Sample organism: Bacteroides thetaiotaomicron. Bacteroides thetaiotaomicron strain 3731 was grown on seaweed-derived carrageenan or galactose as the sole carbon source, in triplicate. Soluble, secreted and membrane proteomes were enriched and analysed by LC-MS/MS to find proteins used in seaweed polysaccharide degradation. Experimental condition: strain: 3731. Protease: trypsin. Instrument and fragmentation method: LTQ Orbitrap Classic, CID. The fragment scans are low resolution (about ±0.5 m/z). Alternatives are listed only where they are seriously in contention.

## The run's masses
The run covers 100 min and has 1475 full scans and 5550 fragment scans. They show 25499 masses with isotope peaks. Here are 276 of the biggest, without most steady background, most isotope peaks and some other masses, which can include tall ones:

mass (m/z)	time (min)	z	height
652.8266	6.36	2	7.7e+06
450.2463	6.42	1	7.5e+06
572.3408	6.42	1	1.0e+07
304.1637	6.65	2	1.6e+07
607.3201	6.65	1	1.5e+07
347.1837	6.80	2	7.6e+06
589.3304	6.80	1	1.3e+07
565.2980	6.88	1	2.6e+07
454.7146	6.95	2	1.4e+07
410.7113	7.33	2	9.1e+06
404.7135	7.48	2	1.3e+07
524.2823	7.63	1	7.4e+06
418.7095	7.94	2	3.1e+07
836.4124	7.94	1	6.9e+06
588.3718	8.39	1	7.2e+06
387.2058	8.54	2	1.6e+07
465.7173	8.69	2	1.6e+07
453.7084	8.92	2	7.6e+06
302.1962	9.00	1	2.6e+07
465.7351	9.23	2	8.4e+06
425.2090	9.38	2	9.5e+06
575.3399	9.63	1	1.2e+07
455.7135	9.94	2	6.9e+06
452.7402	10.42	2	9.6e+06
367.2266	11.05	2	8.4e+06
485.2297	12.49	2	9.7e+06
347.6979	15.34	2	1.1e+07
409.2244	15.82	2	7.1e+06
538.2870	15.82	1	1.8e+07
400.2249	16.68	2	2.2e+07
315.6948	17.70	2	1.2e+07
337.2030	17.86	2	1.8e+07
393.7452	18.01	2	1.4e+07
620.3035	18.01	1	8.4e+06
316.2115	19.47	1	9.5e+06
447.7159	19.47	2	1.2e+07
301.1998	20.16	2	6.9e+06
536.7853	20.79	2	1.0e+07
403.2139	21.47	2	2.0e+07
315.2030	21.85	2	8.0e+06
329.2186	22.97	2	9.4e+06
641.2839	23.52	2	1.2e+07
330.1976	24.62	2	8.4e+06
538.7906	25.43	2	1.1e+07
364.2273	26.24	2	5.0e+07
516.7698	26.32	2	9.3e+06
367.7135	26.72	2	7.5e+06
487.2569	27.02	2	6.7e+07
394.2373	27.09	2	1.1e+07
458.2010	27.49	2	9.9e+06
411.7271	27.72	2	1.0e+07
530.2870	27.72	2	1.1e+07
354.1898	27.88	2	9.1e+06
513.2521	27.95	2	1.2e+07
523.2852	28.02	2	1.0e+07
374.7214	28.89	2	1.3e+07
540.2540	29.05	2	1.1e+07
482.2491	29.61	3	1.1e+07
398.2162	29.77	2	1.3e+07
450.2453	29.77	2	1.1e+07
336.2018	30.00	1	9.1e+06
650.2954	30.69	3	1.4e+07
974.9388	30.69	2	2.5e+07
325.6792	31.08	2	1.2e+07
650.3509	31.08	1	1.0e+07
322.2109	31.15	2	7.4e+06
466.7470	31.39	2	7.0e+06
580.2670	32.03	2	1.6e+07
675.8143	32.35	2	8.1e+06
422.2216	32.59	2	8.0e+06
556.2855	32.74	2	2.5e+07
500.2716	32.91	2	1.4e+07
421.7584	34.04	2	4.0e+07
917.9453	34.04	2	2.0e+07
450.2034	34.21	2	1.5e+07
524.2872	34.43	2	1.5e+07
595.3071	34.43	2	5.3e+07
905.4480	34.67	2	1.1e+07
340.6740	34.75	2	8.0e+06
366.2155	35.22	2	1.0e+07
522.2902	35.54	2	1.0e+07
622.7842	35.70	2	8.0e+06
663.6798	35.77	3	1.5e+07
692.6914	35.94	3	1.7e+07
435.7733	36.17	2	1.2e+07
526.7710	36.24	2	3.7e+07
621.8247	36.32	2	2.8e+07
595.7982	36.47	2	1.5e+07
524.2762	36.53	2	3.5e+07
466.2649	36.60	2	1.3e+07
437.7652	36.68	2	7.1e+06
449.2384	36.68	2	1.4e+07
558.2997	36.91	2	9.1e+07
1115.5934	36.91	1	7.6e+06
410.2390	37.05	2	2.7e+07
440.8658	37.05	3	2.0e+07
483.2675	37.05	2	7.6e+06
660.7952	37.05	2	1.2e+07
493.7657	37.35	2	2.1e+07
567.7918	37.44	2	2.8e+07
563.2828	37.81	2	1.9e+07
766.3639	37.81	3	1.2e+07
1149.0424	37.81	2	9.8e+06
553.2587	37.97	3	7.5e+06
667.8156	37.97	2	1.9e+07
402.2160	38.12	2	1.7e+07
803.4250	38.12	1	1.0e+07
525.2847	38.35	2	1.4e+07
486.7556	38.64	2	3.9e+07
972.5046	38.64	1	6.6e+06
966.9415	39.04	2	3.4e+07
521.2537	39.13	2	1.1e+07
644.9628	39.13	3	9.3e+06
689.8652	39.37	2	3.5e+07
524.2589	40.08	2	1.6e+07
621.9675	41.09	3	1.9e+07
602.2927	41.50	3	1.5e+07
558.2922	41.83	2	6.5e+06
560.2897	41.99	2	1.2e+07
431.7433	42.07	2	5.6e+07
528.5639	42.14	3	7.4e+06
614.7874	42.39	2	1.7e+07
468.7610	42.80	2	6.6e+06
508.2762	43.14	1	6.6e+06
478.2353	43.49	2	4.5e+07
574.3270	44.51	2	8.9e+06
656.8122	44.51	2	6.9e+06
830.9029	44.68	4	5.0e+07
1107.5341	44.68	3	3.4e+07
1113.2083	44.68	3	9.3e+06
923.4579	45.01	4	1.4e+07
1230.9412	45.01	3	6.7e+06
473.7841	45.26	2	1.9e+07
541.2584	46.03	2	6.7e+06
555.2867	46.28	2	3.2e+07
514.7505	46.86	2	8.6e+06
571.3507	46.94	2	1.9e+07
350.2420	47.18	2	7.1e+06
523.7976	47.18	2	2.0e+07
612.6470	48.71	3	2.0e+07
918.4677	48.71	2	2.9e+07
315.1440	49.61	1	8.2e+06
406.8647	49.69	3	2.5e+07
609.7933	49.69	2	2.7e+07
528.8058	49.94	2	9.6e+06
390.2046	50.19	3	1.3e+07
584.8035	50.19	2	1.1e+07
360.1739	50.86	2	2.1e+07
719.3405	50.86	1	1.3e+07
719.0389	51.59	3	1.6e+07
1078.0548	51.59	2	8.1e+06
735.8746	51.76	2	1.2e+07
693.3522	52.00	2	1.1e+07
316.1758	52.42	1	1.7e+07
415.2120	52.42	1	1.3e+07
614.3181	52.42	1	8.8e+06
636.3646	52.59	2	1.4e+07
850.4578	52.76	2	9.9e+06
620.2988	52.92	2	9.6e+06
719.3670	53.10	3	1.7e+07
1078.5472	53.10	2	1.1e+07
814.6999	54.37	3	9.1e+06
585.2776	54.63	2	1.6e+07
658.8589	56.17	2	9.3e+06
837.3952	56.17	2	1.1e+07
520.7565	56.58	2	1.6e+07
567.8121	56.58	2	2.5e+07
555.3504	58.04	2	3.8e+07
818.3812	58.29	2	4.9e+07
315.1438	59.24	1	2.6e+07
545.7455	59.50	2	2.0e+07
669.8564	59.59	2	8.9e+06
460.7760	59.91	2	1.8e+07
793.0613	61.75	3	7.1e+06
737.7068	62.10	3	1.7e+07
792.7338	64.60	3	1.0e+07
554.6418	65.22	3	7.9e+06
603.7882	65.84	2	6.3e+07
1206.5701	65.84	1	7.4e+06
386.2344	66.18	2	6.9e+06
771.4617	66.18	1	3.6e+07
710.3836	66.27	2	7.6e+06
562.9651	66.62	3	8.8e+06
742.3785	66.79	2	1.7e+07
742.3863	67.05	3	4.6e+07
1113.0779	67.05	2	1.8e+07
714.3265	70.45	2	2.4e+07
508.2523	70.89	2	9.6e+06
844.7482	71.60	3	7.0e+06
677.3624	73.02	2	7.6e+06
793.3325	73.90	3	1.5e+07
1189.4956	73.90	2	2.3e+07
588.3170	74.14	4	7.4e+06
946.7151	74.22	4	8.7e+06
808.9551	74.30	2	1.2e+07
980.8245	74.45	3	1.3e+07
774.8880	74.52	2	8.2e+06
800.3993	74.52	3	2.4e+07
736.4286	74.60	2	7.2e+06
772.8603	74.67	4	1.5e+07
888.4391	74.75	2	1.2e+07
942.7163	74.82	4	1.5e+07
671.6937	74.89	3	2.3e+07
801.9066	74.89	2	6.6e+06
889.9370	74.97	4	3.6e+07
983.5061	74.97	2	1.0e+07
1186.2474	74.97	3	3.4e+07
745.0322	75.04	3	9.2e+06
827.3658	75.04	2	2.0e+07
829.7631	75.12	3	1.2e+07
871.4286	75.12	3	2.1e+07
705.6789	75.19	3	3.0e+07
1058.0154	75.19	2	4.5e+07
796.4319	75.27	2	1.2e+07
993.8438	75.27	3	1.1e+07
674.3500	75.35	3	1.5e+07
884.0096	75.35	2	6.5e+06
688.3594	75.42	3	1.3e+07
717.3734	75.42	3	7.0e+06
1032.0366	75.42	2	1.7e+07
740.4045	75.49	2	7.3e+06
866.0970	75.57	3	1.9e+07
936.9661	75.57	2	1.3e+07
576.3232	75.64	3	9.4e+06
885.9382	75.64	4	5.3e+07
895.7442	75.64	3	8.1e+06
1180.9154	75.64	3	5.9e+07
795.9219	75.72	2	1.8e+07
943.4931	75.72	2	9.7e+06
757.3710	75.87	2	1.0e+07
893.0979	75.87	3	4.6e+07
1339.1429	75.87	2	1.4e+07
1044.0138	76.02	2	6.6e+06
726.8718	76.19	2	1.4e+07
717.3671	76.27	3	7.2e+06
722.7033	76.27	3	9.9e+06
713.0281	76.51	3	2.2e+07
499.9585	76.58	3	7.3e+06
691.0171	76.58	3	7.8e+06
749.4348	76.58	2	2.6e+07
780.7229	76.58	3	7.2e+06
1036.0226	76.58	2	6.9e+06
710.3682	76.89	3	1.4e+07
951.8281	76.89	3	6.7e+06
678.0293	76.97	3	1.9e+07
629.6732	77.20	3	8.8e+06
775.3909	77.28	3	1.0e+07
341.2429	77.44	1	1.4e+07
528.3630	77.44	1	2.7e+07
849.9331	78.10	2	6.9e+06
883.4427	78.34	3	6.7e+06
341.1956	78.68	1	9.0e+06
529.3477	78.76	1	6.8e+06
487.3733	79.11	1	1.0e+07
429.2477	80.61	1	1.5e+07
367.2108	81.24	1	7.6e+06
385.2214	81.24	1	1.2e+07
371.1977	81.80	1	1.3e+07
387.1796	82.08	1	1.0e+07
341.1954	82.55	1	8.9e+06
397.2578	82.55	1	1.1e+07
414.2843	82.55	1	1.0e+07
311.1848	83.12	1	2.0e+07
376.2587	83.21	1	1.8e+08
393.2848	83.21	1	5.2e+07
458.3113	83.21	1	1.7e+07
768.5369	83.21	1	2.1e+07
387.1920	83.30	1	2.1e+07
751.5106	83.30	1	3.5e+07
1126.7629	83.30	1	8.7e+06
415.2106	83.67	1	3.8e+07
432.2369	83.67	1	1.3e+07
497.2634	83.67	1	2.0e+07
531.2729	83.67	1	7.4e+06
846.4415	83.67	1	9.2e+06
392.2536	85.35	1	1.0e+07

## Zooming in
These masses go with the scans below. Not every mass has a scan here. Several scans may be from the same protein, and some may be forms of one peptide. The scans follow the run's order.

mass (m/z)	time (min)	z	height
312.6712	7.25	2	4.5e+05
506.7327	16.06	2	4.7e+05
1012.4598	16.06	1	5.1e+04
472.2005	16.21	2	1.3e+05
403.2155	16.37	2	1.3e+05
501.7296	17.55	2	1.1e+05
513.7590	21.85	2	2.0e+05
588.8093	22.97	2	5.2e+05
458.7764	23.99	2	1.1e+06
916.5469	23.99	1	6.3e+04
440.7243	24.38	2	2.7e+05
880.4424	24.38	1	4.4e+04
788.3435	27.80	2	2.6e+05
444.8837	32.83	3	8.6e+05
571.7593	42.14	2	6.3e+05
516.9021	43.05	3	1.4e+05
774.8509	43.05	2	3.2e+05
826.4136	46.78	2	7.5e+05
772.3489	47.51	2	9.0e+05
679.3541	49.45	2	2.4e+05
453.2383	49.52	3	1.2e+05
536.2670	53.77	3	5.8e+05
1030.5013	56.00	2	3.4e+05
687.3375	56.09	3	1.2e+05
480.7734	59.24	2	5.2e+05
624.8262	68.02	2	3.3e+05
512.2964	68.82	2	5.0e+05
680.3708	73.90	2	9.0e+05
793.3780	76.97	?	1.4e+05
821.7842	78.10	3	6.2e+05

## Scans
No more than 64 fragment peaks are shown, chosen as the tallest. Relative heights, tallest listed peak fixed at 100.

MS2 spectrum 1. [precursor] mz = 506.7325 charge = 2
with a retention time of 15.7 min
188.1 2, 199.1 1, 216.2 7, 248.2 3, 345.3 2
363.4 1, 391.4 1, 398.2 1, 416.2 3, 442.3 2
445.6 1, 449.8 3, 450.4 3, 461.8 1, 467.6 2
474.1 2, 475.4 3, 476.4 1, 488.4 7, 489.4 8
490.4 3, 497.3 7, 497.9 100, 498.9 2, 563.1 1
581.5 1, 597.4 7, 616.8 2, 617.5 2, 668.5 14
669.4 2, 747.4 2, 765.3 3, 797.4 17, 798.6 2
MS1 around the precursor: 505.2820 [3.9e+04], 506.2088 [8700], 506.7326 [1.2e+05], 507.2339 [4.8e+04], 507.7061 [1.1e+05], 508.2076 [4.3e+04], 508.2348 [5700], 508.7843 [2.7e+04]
Assignment: NTEAFSDTK
Chance of being right: 99%
Not ruled out: -
Ions assigned: 497.9 -> precursor-18(2+), 797.4 -> y7, 668.5 -> y6, 597.4 -> y5, 216.2 -> b2, 450.4 -> y4, 765.3 -> b7, 416.2 -> b4, 449.8 -> y8(2+), 248.2 -> y2, 669.4 -> y6 iso1, 798.6 -> y7 iso1

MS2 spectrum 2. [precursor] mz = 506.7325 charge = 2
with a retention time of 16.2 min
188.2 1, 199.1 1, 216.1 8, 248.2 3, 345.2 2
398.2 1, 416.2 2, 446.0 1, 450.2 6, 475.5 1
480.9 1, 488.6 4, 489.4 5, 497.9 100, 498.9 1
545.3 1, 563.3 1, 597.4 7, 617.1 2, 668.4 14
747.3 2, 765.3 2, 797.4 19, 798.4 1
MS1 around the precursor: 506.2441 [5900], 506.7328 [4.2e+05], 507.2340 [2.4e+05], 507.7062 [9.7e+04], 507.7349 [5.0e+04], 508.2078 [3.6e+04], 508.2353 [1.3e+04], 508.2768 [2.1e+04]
The same precursor as scan 1. Shared peaks include scan 1's b2, b4, b7, y2, y4, y5, y6 and y7.
Assignment: NTEAFSDTK
Chance of being right: 99%
Not ruled out: -
Ions assigned: 497.9 -> precursor-18(2+), 797.4 -> y7, 668.4 -> y6, 216.1 -> b2, 597.4 -> y5, 450.2 -> y4, 248.2 -> y2, 416.2 -> b4, 765.3 -> b7, 747.3 -> b7-18, 199.1 -> b2-17, 798.4 -> y7 iso1, 398.2 -> b4-18, 563.3 -> b5, 545.3 -> b5-18

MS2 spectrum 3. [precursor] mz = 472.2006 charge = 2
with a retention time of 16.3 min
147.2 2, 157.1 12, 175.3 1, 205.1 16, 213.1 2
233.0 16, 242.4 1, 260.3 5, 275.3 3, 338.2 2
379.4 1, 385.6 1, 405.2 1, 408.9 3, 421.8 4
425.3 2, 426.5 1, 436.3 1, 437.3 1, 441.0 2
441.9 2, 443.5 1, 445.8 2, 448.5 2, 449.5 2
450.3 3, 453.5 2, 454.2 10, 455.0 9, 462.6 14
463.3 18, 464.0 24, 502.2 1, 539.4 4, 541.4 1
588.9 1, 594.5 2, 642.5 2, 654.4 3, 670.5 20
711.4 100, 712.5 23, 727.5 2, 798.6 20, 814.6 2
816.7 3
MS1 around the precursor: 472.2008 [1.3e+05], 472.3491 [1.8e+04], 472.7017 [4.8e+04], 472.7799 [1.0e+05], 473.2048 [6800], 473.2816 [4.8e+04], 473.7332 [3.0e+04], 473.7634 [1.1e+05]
Assignment: TMGDNSYR
Chance of being right: 99%
Not ruled out: -
Ions assigned: 711.4 -> y6, 712.5 -> y6 iso1, 463.3 -> precursor-18(2+), 205.1 -> a2, 233.0 -> b2, 421.8 -> y7(2+), 539.4 -> y4, 654.4 -> y5, 425.3 -> y3, 405.2 -> b4

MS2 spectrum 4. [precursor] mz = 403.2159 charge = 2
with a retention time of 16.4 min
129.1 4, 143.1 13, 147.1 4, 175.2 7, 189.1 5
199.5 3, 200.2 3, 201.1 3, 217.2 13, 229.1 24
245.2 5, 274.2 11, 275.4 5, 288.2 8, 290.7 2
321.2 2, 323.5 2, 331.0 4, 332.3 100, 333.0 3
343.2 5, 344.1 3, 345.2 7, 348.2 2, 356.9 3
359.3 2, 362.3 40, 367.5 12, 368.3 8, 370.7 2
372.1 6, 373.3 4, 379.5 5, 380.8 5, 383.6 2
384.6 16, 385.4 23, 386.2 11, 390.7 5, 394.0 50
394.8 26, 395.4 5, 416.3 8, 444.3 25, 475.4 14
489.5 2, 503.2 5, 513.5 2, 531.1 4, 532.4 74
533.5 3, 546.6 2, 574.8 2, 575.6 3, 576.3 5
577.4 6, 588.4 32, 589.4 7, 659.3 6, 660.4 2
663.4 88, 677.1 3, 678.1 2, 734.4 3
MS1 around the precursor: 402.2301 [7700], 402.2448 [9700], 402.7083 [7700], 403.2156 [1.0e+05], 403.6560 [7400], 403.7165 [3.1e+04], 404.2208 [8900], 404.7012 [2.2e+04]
Assignment: AAMGISQK
Chance of being right: 99%
Not ruled out: -
Ions assigned: 332.3 -> y6(2+), 663.4 -> y6, 532.4 -> y5, 394.0 -> precursor-18(2+), 362.3 -> y3, 444.3 -> b5, 475.4 -> y4, 143.1 -> b2, 274.2 -> b3, 416.3 -> a5, 345.2 -> y3-17, 659.3 -> b7, 147.1 -> y1, 533.5 -> y5 iso1, 734.4 -> y7, 660.4 -> b7 iso1

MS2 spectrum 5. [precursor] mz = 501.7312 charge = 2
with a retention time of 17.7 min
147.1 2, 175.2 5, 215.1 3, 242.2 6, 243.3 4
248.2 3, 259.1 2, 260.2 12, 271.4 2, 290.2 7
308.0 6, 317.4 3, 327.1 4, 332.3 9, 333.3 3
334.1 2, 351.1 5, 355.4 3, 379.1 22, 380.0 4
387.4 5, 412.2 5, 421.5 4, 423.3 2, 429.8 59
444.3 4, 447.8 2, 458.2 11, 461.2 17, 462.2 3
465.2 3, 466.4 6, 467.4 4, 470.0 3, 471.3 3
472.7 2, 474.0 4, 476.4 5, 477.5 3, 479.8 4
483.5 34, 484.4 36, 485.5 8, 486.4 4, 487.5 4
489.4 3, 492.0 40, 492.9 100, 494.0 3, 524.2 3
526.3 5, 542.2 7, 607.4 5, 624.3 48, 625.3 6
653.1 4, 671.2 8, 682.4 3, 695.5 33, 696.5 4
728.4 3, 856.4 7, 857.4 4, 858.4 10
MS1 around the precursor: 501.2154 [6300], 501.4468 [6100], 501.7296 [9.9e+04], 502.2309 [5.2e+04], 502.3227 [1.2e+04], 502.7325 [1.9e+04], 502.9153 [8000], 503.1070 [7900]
Assignment: GSYAYEGQK
Chance of being right: 99%
Not ruled out: -
Ions assigned: 492.9 -> precursor-18(2+), 429.8 -> y7(2+), 624.3 -> y5, 695.5 -> y6, 379.1 -> b4, 461.2 -> y4, 858.4 -> y7, 332.3 -> y3, 671.2 -> b6, 856.4 -> b8, 290.2 -> b3-18, 542.2 -> b5, 308.0 -> b3, 625.3 -> y5 iso1, 380.0 -> b4 iso1, 857.4 -> b8 iso1, 696.5 -> y6 iso1, 524.2 -> b5-18, 728.4 -> b7, 462.2 -> y4 iso1, 147.1 -> y1

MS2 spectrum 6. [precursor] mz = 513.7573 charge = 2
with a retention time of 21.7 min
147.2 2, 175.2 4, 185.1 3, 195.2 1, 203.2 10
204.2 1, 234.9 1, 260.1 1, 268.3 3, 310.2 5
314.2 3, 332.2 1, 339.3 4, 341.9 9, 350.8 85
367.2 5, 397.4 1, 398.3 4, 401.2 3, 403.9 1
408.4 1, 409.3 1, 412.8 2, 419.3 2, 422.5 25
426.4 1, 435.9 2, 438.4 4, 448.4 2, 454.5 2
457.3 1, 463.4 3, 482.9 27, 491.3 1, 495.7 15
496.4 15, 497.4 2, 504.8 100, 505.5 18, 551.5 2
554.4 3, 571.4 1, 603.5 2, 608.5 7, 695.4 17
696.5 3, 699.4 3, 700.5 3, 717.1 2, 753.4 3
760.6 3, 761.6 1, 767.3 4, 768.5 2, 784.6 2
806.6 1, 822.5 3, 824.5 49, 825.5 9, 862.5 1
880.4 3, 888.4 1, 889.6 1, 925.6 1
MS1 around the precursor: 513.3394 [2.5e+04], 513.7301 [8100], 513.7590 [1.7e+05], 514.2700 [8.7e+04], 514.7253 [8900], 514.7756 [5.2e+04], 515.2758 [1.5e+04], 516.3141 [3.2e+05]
Assignment: TTESGLQYK
Chance of being right: 99%
Not ruled out: -
Ions assigned: 504.8 -> precursor-18(2+), 824.5 -> y7, 695.4 -> y6, 203.2 -> b2, 825.5 -> y7 iso1, 608.5 -> y5, 310.2 -> y2, 438.4 -> y3, 175.2 -> a2, 700.5 -> b7-17, 696.5 -> y6 iso1, 314.2 -> b3-18, 185.1 -> b2-18, 880.4 -> b8, 401.2 -> b4-18, 699.4 -> b7-18, 463.4 -> y8(2+), 419.3 -> b4, 551.5 -> y4

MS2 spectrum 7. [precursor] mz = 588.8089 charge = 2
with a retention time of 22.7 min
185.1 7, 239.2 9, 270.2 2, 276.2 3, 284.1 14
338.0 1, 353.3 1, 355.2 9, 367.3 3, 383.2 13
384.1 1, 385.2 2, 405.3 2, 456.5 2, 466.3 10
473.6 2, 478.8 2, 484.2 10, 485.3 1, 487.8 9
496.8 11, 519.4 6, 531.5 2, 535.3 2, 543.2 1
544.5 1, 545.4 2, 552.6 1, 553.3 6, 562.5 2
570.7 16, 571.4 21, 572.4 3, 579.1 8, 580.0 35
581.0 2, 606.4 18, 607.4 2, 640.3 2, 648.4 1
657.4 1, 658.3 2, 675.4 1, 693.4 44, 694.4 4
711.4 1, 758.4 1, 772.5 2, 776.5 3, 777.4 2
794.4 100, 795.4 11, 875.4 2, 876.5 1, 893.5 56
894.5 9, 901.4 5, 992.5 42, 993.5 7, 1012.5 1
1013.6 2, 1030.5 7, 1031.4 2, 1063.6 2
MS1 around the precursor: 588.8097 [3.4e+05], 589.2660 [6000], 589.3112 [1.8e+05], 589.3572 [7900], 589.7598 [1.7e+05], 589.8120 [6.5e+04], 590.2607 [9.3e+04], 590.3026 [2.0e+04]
Assignment: IAVVTSSNEEK
Chance of being right: 99%
Not ruled out: -
Ions assigned: 794.4 -> y7, 893.5 -> y8, 693.4 -> y6, 992.5 -> y9, 580.0 -> precursor-18(2+), 571.4 -> b6, 606.4 -> y5, 284.1 -> b3, 383.2 -> b4, 795.4 -> y7 iso1, 496.8 -> y9(2+), 466.3 -> b5-18, 484.2 -> b5, 355.2 -> a4, 894.5 -> y8 iso1, 487.8 -> y9-18(2+), 1030.5 -> b10, 185.1 -> b2, 993.5 -> y9 iso1, 519.4 -> y4, 553.3 -> b6-18, 901.4 -> b9, 694.4 -> y6 iso1, 572.4 -> b6 iso1, 276.2 -> y2, 776.5 -> y7-18, 658.3 -> b7, 405.3 -> y3, 1063.6 -> y10, 456.5 -> a5, 607.4 -> y5 iso1, 1031.4 -> b10 iso1, 772.5 -> b8, 384.1 -> b4 iso1, 485.3 -> b5 iso1

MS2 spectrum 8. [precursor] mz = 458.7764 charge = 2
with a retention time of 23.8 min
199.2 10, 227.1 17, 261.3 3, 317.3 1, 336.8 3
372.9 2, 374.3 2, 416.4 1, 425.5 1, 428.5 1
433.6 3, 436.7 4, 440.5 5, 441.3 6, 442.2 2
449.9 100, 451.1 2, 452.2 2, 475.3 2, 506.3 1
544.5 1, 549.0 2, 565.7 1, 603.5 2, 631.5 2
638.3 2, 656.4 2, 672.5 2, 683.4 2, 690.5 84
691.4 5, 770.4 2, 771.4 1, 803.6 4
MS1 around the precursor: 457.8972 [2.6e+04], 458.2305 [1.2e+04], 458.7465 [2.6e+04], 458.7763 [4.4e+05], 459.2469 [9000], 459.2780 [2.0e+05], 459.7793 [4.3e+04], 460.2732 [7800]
Assignment: ILSQTINK
Chance of being right: 99%
Not ruled out: -
Ions assigned: 449.9 -> precursor-18(2+), 690.5 -> y6, 227.1 -> b2, 199.2 -> a2, 691.4 -> y6 iso1, 803.6 -> y7, 261.3 -> y2, 656.4 -> b6, 603.5 -> y5, 672.5 -> y6-18, 475.3 -> y4

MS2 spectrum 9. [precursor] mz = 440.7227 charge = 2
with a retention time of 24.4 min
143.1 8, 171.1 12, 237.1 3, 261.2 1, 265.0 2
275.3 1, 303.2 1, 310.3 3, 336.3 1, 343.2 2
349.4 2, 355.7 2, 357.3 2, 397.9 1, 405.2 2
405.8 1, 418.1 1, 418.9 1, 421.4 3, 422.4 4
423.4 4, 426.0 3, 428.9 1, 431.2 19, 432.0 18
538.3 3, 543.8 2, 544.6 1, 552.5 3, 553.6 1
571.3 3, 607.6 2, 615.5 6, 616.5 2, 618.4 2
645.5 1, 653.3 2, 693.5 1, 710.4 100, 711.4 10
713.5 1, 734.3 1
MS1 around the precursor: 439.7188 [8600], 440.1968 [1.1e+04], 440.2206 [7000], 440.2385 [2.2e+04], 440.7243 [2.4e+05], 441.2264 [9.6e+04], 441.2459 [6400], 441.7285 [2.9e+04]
Assignment: AVGDVEYK
Chance of being right: 99%
Not ruled out: -
Ions assigned: 710.4 -> y6, 171.1 -> b2, 711.4 -> y6 iso1, 143.1 -> a2, 310.3 -> y2, 421.4 -> y3-18, 538.3 -> y4, 571.3 -> b6, 405.2 -> y7(2+), 355.7 -> y6(2+), 653.3 -> y5

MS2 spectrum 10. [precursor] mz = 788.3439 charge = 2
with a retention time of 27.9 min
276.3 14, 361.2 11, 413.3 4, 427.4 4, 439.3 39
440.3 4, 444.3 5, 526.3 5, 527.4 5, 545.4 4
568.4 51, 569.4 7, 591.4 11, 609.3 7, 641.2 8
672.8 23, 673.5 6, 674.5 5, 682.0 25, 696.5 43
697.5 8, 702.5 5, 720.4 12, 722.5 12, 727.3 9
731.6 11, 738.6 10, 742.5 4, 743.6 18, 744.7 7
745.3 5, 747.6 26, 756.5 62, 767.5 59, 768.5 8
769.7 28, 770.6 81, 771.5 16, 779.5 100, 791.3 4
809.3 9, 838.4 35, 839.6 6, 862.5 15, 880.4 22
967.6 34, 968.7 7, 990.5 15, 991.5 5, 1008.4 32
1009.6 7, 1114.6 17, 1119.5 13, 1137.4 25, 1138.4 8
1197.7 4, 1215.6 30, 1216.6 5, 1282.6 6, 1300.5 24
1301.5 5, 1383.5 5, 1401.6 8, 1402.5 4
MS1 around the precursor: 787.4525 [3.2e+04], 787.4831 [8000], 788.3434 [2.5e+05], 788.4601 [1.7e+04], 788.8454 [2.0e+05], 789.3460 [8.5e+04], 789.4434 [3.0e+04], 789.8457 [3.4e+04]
Assignment: GGVM[+15.9949]TM[+15.9949]EAAQEYTR
Chance of being right: 99%
Not ruled out: -
Ions assigned: 779.5 -> precursor-18(2+), 767.5 -> y6, 568.4 -> y4, 696.5 -> y5, 439.3 -> y3, 838.4 -> y7, 967.6 -> y8, 1008.4 -> b10, 1215.6 -> y10, 682.0 -> y11(2+), 1137.4 -> b11, 1300.5 -> b12, 672.8 -> y11-18(2+), 880.4 -> b9, 1114.6 -> y9, 862.5 -> b9-18, 990.5 -> b10-18, 276.3 -> y2, 1119.5 -> b11-18, 722.5 -> y12-18(2+), 720.4 -> b7-18, 361.2 -> b4, 591.4 -> b6-18, 731.6 -> y12(2+), 809.3 -> b8, 768.5 -> y6 iso1, 697.5 -> y5 iso1, 1138.4 -> b11 iso1, 1401.6 -> b13, 609.3 -> b6, 569.4 -> y4 iso1, 968.7 -> y8 iso1, 1009.6 -> b10 iso1, 1282.6 -> b12-18, 839.6 -> y7 iso1, 444.3 -> b5-18, 1383.5 -> b13-18, 1216.6 -> y10 iso1, 1301.5 -> b12 iso1, 1197.7 -> y10-18, 440.3 -> y3 iso1, 1402.5 -> b13 iso1, 791.3 -> b8-18

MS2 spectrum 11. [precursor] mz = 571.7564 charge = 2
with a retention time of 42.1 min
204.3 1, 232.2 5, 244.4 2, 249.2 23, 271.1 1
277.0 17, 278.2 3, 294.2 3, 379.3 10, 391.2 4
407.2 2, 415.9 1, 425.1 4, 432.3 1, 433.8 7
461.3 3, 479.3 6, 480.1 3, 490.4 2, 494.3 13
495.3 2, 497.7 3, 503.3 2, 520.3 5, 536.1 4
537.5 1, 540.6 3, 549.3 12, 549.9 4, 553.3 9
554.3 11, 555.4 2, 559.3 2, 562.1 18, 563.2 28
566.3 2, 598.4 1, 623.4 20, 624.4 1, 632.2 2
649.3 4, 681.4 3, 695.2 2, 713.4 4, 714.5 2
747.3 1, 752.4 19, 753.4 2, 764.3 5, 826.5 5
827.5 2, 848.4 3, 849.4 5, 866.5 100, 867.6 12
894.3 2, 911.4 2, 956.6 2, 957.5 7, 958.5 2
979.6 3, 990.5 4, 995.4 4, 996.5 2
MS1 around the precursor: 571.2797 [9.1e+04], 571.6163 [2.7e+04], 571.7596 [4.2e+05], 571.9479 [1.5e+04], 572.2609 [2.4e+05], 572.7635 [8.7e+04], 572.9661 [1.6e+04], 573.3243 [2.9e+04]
Assignment: YLNEEDFGR
Chance of being right: 99%
Not ruled out: -
Ions assigned: 866.5 -> y7, 249.2 -> a2, 623.4 -> y5, 752.4 -> y6, 277.0 -> b2, 494.3 -> y4, 867.6 -> y7 iso1, 379.3 -> y3, 433.8 -> y7(2+), 520.3 -> b4, 764.3 -> b6, 232.2 -> y2, 849.4 -> y7-17, 649.3 -> b5, 391.2 -> b3, 848.4 -> y7-18, 979.6 -> y8, 753.4 -> y6 iso1, 495.3 -> y4 iso1, 624.4 -> y5 iso1

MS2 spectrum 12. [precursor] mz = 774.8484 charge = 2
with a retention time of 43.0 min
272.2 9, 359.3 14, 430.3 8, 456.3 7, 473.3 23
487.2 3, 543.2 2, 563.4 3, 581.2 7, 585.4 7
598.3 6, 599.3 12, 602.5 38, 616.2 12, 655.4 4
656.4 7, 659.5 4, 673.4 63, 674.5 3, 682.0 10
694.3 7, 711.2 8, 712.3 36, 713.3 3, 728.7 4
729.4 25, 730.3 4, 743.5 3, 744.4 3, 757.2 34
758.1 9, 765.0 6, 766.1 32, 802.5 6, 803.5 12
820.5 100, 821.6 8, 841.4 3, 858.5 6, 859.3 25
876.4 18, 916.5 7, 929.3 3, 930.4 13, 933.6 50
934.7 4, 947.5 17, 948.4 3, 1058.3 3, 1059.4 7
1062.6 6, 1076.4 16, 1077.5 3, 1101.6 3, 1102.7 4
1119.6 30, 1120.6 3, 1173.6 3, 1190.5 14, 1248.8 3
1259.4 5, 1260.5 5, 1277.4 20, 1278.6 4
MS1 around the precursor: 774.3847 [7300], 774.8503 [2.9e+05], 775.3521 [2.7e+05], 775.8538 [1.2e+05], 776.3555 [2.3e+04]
Assignment: ADNEGEIFAENSPR
Chance of being right: 99%
Not ruled out: -
Ions assigned: 820.5 -> y7, 673.4 -> y6, 933.6 -> y8, 602.5 -> y5, 712.3 -> b7-17, 766.1 -> precursor-18(2+), 1119.6 -> y10, 729.4 -> b7, 859.3 -> b8-17, 473.3 -> y4, 1277.4 -> b12, 876.4 -> b8, 947.5 -> b9, 1076.4 -> b10, 1190.5 -> b11, 359.3 -> y3, 930.4 -> b9-17, 803.5 -> y7-17, 616.2 -> b6, 599.3 -> b6-17, 682.0 -> y12(2+), 272.2 -> y2, 821.6 -> y7 iso1, 430.3 -> b4, 916.5 -> y8-17, 656.4 -> y6-17, 585.4 -> y5-17, 456.3 -> y4-17, 1062.6 -> y9, 802.5 -> y7-18, 858.5 -> b8-18, 598.3 -> b6-18, 1260.5 -> b12-17, 1278.6 -> b12 iso1, 655.4 -> y6-18, 934.7 -> y8 iso1, 730.3 -> b7 iso1, 713.3 -> b7-17 iso1, 674.5 -> y6 iso1, 948.4 -> b9 iso1, 1077.5 -> b10 iso1, 1248.8 -> y11, 1101.6 -> y10-18, 487.2 -> b5, 1120.6 -> y10 iso1, 1173.6 -> b11-17

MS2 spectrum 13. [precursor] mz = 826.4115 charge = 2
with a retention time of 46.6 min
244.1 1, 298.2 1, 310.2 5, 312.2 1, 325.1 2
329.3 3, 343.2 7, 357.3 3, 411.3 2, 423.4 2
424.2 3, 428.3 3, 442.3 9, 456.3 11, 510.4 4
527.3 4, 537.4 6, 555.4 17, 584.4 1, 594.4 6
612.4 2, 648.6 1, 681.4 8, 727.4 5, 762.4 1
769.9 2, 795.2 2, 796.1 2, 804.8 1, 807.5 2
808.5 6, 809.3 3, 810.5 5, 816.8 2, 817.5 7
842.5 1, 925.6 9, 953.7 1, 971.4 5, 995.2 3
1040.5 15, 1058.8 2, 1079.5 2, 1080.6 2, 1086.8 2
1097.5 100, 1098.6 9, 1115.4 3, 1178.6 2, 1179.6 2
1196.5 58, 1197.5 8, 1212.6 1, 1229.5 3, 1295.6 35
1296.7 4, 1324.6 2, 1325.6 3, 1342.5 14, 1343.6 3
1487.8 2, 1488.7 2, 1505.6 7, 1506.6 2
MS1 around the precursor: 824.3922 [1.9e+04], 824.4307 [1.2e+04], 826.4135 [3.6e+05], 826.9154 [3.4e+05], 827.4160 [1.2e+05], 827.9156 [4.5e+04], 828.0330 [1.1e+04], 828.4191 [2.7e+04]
Assignment: ISGVVVGDDESGNIYK
Chance of being right: 99%
Not ruled out: -
Ions assigned: 1097.5 -> y10, 1196.5 -> y11, 1295.6 -> y12, 555.4 -> b6, 1040.5 -> y9, 1342.5 -> b14, 456.3 -> b5, 1098.6 -> y10 iso1, 925.6 -> y8, 1197.5 -> y11 iso1, 681.4 -> y6, 817.5 -> precursor-18(2+), 1505.6 -> b15, 310.2 -> y2, 971.4 -> b10, 810.5 -> y7, 727.4 -> b8, 1296.7 -> y12 iso1, 527.3 -> a6, 1325.6 -> b14-17, 1229.5 -> b13, 1343.6 -> b14 iso1, 357.3 -> b4, 329.3 -> a4, 428.3 -> a5, 1115.4 -> b12, 423.4 -> y3, 1324.6 -> b14-18, 612.4 -> b7, 1080.6 -> y10-17, 1488.7 -> b15-17, 1079.5 -> y10-18, 1487.8 -> b15-18, 1178.6 -> y11-18, 1506.6 -> b15 iso1, 1212.6 -> b13-17, 842.5 -> b9

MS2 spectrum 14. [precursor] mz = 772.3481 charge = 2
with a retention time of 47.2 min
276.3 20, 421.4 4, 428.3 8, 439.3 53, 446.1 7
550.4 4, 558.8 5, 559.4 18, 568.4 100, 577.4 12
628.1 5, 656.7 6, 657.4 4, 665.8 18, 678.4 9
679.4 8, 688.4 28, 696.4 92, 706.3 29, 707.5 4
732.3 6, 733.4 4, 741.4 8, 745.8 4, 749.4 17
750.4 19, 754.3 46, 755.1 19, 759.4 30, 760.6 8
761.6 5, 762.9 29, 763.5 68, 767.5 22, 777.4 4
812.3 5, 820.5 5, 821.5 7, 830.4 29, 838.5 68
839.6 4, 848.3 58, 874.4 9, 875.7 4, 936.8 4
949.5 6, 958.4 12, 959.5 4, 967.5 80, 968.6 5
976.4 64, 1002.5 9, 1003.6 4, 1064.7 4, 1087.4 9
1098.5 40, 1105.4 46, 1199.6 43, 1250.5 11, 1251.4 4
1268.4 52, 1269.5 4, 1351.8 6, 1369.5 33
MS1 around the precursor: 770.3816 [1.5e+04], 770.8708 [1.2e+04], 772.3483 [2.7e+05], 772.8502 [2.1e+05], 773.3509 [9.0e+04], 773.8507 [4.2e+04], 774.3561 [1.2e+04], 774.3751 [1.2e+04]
Against scan 10, this peptide measures about 31.99 Da lighter. The peaks in common include that scan's y2, y3, y4, y5, y6, y7 and y8. Moved by the same mass: that scan's b6 to 577.4, b8 to 777.4, b9 to 848.3, b10 to 976.4, b11 to 1105.4.
Assignment: GGVMTMEAAQEYTR
Chance of being right: 99%
Not ruled out: -
Ions assigned: 568.4 -> y4, 696.4 -> y5, 967.5 -> y8, 763.5 -> precursor-18(2+), 838.5 -> y7, 976.4 -> b10, 848.3 -> b9, 439.3 -> y3, 1105.4 -> b11, 1199.6 -> y10, 1098.5 -> y9, 759.4 -> b8-18, 830.4 -> b9-18, 706.3 -> b7, 688.4 -> b7-18, 767.5 -> y6, 276.3 -> y2, 750.4 -> y6-17, 559.4 -> b6-18, 665.8 -> y11(2+), 749.4 -> y6-18 or a8, 577.4 -> b6, 958.4 -> b10-18, 1250.5 -> b12-18, 678.4 -> y5-18 or a7, 428.3 -> b5-18, 760.6 -> b8-18 iso1, 446.1 -> b5, 821.5 -> y7-17, 1351.8 -> b13-18, 949.5 -> y8-18, 968.6 -> y8 iso1, 777.4 -> b8, 839.6 -> y7 iso1, 1251.4 -> b12-18 iso1

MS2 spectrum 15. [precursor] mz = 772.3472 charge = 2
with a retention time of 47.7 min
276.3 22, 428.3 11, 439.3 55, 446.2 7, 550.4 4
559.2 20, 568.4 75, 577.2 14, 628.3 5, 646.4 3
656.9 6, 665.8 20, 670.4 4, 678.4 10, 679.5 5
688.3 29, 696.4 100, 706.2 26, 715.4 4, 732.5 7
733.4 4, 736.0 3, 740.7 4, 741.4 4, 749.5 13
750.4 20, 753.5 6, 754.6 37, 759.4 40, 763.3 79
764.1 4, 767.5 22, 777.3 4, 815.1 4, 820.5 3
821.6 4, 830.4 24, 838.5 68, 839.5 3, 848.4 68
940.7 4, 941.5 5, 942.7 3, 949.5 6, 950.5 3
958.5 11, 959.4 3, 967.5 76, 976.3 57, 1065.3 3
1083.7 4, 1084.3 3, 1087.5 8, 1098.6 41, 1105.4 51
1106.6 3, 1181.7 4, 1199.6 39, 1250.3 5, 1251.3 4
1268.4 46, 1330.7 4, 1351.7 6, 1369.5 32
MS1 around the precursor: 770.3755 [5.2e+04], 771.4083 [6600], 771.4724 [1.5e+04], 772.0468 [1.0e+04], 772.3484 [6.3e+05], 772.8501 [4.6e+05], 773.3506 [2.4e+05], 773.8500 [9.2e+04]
The same precursor as scan 14. Shared peaks include that scan's y4, y5, y6, y7, y8, y9, y10 and y11(2+).
Assignment: GGVMTMEAAQEYTR
Chance of being right: 99%
Not ruled out: -
Ions assigned: 696.4 -> y5, 763.3 -> precursor-18(2+), 967.5 -> y8, 568.4 -> y4, 848.4 -> b9, 838.5 -> y7, 976.3 -> b10, 439.3 -> y3, 1105.4 -> b11, 1268.4 -> b12, 1098.6 -> y9, 759.4 -> b8-18, 1199.6 -> y10, 1369.5 -> b13, 688.3 -> b7-18, 706.2 -> b7, 830.4 -> b9-18, 767.5 -> y6, 276.3 -> y2, 750.4 -> y6-17, 665.8 -> y11(2+), 559.2 -> b6-18, 577.2 -> b6, 749.5 -> y6-18 or a8, 958.5 -> b10-18, 428.3 -> b5-18, 678.4 -> y5-18 or a7, 1087.5 -> b11-18, 446.2 -> b5, 1351.7 -> b13-18, 949.5 -> y8-18, 1181.7 -> y10-18, 777.3 -> b8, 1330.7 -> y11, 715.4 -> y12(2+), 839.5 -> y7 iso1, 1106.6 -> b11 iso1

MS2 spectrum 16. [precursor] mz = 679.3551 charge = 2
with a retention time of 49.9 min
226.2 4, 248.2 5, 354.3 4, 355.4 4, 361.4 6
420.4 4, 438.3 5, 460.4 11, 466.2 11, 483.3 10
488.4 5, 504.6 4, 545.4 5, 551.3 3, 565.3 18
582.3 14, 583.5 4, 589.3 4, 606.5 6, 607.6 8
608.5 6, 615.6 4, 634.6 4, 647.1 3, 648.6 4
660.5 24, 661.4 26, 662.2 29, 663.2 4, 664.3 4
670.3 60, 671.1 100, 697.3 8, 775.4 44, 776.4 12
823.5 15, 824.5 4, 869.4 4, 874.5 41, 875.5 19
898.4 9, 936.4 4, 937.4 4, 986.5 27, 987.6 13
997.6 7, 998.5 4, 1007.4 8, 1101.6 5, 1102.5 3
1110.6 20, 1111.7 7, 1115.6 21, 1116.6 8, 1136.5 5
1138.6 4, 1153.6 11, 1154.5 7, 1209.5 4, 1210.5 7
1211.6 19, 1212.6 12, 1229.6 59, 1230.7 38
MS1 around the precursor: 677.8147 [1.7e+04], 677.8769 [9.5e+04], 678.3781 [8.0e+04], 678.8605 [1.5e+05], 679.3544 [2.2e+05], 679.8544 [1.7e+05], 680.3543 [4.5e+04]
Assignment: KNEYFSEVLTK
Chance of being right: 99%
Not ruled out: -
Ions assigned: 670.3 -> precursor-18(2+), 1229.6 -> y10, 1230.7 -> y10 iso1, 986.5 -> y8, 1115.6 -> y9, 1110.6 -> b9, 1211.6 -> b10, 823.5 -> y7, 987.6 -> y8 iso1, 1212.6 -> b10 iso1, 460.4 -> y4, 898.4 -> b7, 1116.6 -> y9 iso1, 1111.7 -> b9 iso1, 997.6 -> b8, 361.4 -> y3, 248.2 -> y2, 998.5 -> b8 iso1, 589.3 -> y5, 824.5 -> y7 iso1, 226.2 -> b2-17, 354.3 -> b3-18

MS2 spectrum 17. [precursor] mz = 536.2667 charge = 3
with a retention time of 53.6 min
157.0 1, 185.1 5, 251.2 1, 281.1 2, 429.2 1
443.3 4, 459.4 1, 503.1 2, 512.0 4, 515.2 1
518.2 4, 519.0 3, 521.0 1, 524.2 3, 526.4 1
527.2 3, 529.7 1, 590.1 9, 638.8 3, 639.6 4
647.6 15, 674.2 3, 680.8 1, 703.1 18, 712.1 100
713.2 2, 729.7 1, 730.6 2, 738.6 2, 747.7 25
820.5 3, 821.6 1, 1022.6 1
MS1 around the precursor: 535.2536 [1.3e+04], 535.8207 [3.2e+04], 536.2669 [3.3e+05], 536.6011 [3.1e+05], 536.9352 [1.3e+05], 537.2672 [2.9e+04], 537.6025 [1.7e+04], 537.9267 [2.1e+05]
Assignment: LAEDGVYEGTLFHR
Chance of being right: 99%
Not ruled out: -
Ions assigned: 712.1 -> y12(2+), 747.7 -> y13(2+), 703.1 -> y12-18(2+) or y12-17(2+), 647.6 -> y11(2+), 590.1 -> y10(2+), 185.1 -> b2, 512.0 -> y8(2+), 518.2 -> b10(2+), 738.6 -> y13-18(2+), 1022.6 -> y8

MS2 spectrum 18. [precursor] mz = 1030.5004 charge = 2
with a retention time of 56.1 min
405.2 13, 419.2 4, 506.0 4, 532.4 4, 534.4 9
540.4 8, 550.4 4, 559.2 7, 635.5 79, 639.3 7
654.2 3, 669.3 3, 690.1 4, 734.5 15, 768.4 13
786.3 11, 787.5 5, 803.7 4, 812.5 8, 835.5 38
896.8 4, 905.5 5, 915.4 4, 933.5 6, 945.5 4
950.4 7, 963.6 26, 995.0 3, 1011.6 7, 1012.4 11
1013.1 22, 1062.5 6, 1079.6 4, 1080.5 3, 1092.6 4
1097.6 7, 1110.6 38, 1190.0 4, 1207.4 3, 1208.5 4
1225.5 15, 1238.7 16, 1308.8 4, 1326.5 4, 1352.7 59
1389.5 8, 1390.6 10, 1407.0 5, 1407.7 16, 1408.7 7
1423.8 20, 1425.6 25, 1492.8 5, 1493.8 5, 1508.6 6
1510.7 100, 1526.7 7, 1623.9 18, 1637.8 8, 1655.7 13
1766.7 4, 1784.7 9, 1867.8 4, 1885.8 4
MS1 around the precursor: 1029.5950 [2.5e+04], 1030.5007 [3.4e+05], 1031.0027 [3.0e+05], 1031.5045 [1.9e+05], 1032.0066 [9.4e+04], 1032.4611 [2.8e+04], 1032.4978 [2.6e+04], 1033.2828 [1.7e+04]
Assignment: YSSVISANQFQTVTEETR
Chance of being right: 99%
Not ruled out: -
Ions assigned: 1510.7 -> y13, 635.5 -> y5, 1352.7 -> y11, 1110.6 -> y9, 835.5 -> y7, 963.6 -> y8, 1425.6 -> b13, 1423.8 -> y12, 1623.9 -> y14, 1407.7 -> b13-18, 1238.7 -> y10, 734.5 -> y6, 1225.5 -> b11, 1655.7 -> b15, 405.2 -> y3, 534.4 -> y4, 1784.7 -> b16, 812.5 -> y14(2+), 1637.8 -> b15-18, 950.4 -> b9, 1097.6 -> b10, 1526.7 -> b14, 933.5 -> b9-17, 905.5 -> y16(2+), 1492.8 -> y13-18, 1208.5 -> b11-17, 1308.8 -> b12-18, 1885.8 -> b17, 550.4 -> b5, 945.5 -> y8-18, 532.4 -> b5-18, 1079.6 -> b10-18, 1092.6 -> y9-18, 419.2 -> b4-18, 1326.5 -> b12

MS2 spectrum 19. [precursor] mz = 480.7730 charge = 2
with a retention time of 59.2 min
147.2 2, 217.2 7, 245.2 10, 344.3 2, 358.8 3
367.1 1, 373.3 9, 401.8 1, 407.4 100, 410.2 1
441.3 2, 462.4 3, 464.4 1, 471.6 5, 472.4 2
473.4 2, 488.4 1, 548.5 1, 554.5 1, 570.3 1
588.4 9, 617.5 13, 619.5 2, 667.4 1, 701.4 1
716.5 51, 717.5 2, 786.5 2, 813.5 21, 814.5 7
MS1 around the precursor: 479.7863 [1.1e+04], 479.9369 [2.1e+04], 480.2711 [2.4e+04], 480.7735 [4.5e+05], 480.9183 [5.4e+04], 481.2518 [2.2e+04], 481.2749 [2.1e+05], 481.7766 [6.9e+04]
Assignment: FPVEDLIK
Chance of being right: 99%
Not ruled out: -
Ions assigned: 407.4 -> y7(2+), 716.5 -> y6, 813.5 -> y7, 617.5 -> y5, 245.2 -> b2, 588.4 -> b5, 373.3 -> y3, 814.5 -> b7, 217.2 -> a2, 358.8 -> y6(2+), 344.3 -> b3, 717.5 -> y6 iso1, 147.2 -> y1, 701.4 -> b6

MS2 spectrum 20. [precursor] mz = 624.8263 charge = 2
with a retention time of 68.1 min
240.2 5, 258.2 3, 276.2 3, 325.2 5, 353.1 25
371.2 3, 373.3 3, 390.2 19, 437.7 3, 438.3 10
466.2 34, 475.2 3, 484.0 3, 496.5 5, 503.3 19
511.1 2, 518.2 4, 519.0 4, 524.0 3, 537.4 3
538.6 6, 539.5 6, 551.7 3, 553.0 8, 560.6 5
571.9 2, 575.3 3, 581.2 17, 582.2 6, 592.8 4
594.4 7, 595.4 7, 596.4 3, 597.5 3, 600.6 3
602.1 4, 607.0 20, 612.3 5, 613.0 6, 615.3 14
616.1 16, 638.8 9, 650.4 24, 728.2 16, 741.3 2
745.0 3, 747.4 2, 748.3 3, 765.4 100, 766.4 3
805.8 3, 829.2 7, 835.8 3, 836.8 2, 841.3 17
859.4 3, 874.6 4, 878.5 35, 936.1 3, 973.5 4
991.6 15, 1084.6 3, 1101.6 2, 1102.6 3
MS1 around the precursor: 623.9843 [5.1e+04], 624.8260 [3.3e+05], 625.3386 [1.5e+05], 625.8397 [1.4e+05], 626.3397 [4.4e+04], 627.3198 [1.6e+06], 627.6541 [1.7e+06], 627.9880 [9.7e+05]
Assignment: EQIIDFLNEK
Chance of being right: 99%
Not ruled out: -
Ions assigned: 765.4 -> y6, 878.5 -> y7, 466.2 -> b4-18, 353.1 -> b3-18, 650.4 -> y5, 503.3 -> y4, 390.2 -> y3, 616.1 -> precursor-18(2+), 991.6 -> y8, 240.2 -> b2-18, 1084.6 -> b9-18, 859.4 -> b7, 276.2 -> y2, 766.4 -> y6 iso1, 1102.6 -> b9, 371.2 -> b3, 1101.6 -> y9-18, 747.4 -> y6-18

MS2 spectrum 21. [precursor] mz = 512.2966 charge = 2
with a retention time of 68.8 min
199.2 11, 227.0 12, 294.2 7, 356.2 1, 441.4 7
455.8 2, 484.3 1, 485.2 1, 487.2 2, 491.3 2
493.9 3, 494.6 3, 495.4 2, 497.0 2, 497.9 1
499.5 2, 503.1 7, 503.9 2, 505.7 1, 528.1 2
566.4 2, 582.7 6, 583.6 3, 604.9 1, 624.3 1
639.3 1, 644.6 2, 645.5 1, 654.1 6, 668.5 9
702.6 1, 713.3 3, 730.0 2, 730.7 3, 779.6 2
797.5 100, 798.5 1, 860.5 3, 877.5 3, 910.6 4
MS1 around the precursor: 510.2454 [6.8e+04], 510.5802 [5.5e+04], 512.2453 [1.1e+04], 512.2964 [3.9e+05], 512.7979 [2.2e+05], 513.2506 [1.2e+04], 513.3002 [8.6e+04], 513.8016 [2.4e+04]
Assignment: LIENIFFK
Chance of being right: 99%
Not ruled out: -
Ions assigned: 797.5 -> y6, 227.0 -> b2, 199.2 -> a2, 668.5 -> y5, 441.4 -> y3, 294.2 -> y2, 910.6 -> y7, 730.7 -> b6, 877.5 -> b7, 860.5 -> b7-17, 713.3 -> b6-17, 455.8 -> y7(2+), 798.5 -> y6 iso1

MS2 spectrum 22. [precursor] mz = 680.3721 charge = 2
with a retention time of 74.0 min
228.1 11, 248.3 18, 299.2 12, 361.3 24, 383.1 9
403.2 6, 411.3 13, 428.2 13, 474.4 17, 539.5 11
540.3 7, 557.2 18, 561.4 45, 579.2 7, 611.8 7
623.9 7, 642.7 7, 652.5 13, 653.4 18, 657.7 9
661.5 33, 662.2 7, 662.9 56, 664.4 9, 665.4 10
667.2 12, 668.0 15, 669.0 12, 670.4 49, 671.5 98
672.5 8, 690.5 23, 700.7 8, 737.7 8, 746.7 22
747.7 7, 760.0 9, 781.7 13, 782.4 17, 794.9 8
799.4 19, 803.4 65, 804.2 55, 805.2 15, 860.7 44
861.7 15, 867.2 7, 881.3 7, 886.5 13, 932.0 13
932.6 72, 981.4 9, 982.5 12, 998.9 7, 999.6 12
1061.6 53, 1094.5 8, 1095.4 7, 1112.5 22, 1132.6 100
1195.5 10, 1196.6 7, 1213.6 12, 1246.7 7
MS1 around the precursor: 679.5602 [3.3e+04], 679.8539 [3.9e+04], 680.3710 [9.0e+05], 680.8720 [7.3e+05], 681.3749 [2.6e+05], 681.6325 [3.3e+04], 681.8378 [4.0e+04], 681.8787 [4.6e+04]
Assignment: LNAEELESLLTK
Chance of being right: 99%
Not ruled out: -
Ions assigned: 1132.6 -> y10, 671.5 -> precursor-18(2+), 932.6 -> y8, 803.4 -> y7, 1061.6 -> y9, 670.4 -> b6, 561.4 -> y5, 361.3 -> y3, 690.5 -> y6, 1112.5 -> b10, 799.4 -> b7, 557.2 -> b5, 248.3 -> y2, 653.4 -> b6-17, 782.4 -> b7-17, 474.4 -> y4, 886.5 -> b8, 411.3 -> b4-17, 428.2 -> b4, 652.5 -> b6-18, 999.6 -> b9, 1213.6 -> b11, 299.2 -> b3, 982.5 -> b9-17, 228.1 -> b2, 1246.7 -> y11, 623.9 -> y11(2+)

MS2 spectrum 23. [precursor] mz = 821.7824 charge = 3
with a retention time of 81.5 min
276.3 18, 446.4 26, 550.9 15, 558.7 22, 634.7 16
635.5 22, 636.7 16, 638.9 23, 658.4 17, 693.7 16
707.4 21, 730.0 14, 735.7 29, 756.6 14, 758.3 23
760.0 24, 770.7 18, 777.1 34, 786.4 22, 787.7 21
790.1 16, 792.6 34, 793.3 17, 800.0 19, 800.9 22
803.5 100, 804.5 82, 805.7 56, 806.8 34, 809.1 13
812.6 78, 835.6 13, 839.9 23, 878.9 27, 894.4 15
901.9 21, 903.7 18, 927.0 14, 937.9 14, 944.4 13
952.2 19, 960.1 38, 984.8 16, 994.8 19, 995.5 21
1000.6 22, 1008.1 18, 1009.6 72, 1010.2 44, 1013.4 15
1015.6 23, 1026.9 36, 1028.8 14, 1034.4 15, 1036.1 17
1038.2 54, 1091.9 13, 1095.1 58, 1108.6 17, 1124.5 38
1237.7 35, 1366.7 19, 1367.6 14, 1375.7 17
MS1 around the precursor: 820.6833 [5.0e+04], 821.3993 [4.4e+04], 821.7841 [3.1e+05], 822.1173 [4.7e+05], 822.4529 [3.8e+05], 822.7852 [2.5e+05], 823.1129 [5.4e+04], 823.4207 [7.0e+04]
Assignment: ESGQIKPFSTLIFEVELVGIEK
Chance of being right: 60%
Not ruled out: -
Ions assigned: 1009.6 -> b18(2+), 1095.1 -> b20(2+), 1038.2 -> b19(2+), 960.1 -> b17(2+), 1124.5 -> y20(2+), 446.4 -> y4, 1015.6 -> y9, 1000.6 -> b18-18(2+), 903.7 -> b16(2+), 276.3 -> y2, 658.4 -> y6

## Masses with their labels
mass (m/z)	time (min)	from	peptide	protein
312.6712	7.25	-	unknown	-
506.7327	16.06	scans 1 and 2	NTEAFSDTK	DUF4747 family protein (A0AAP3SE77)
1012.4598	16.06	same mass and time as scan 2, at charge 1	NTEAFSDTK	DUF4747 family protein (A0AAP3SE77)
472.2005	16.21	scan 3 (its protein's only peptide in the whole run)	TMGDNSYR	DUF4468 domain-containing protein (A0A6I0NH86) (rests on one peptide)
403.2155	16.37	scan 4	AAMGISQK	cdaA
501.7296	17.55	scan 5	GSYAYEGQK	DUF4840 domain-containing protein (A0AAW4ZAV0)
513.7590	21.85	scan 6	TTESGLQYK	Peptidyl-prolyl cis-trans isomerase (A0A174KTZ1)
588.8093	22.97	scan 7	IAVVTSSNEEK	HAD family hydrolase (A0AA46UA74)
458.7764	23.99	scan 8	ILSQTINK	DUF4747 family protein (A0AAP3SE77)
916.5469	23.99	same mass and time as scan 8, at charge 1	ILSQTINK	DUF4747 family protein (A0AAP3SE77)
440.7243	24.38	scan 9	AVGDVEYK	DUF4840 domain-containing protein (A0AAW4ZAV0)
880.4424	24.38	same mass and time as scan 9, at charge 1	AVGDVEYK	DUF4840 domain-containing protein (A0AAW4ZAV0)
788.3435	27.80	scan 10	GGVM[+15.9949]TM[+15.9949]EAAQEYTR	Peptidyl-prolyl cis-trans isomerase (A0A174KTZ1)
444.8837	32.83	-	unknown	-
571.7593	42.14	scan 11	YLNEEDFGR	HAD family hydrolase (A0AA46UA74)
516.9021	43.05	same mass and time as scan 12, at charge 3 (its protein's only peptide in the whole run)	ADNEGEIFAENSPR	DUF4834 family protein (A0AAW4ZG59) (rests on one peptide)
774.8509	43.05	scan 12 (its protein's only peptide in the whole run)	ADNEGEIFAENSPR	DUF4834 family protein (A0AAW4ZG59) (rests on one peptide)
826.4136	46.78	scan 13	ISGVVVGDDESGNIYK	Uncharacterized protein (A0A679H128)
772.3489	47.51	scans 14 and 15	GGVMTMEAAQEYTR	Peptidyl-prolyl cis-trans isomerase (A0A174KTZ1)
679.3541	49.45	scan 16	KNEYFSEVLTK	DUF4747 family protein (A0AAP3SE77)
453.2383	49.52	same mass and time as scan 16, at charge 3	KNEYFSEVLTK	DUF4747 family protein (A0AAP3SE77)
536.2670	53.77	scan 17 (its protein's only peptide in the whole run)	LAEDGVYEGTLFHR	Peptidyl-prolyl cis-trans isomerase (A0A414HTX6) (rests on one peptide)
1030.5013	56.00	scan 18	YSSVISANQFQTVTEETR	Uncharacterized protein (A0A679H128)
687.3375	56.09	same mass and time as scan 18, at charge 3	YSSVISANQFQTVTEETR	Uncharacterized protein (A0A679H128)
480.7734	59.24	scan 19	FPVEDLIK	DUF4840 domain-containing protein (A0AAW4ZAV0)
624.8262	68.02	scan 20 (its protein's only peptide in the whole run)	EQIIDFLNEK	Uracil-DNA glycosylase family protein (A0AB38U763) (rests on one peptide)
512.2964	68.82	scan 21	LIENIFFK	cdaA
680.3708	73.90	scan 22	LNAEELESLLTK	cdaA
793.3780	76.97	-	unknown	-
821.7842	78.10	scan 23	ESGQIKPFSTLIFEVELVGIEK (uncertain)	Peptidyl-prolyl cis-trans isomerase (A0A174KTZ1), if the peptide is right

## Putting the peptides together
- Scans 1, 2, 8 and 16: 3 peptides of DUF4747 family protein (PO127_11325, A0AAP3SE77). These scans cover residues 37-47, 114-122 and 127-134 of its 286 residues.
- Scans 4, 21 and 22: 3 peptides of Diadenylate cyclase (cdaA, A0A0P0EX42). These scans cover residues 159-166, 207-214 and 241-252 of its 254 residues.
- Scans 5, 9 and 19: 3 peptides of DUF4840 domain-containing protein (K0H07_15570, A0AAW4ZAV0). These scans cover residues 91-98, 113-120 and 178-186 of its 218 residues.
- Scans 6, 10, 14 and 15: 2 peptides of Peptidyl-prolyl cis-trans isomerase (fklB_2, A0A174KTZ1). These scans cover residues 131-144 and 181-189 of its 291 residues. Scan 23 may belong here too.
- Scans 7 and 11: 2 peptides of HAD family hydrolase (KQP59_21925, A0AA46UA74). These scans cover residues 35-43 and 101-111 of its 215 residues.
- Scans 13 and 18: 2 peptides of Uncharacterized protein (BatF92_00810, A0A679H128). These scans cover residues 63-96 of its 286 residues.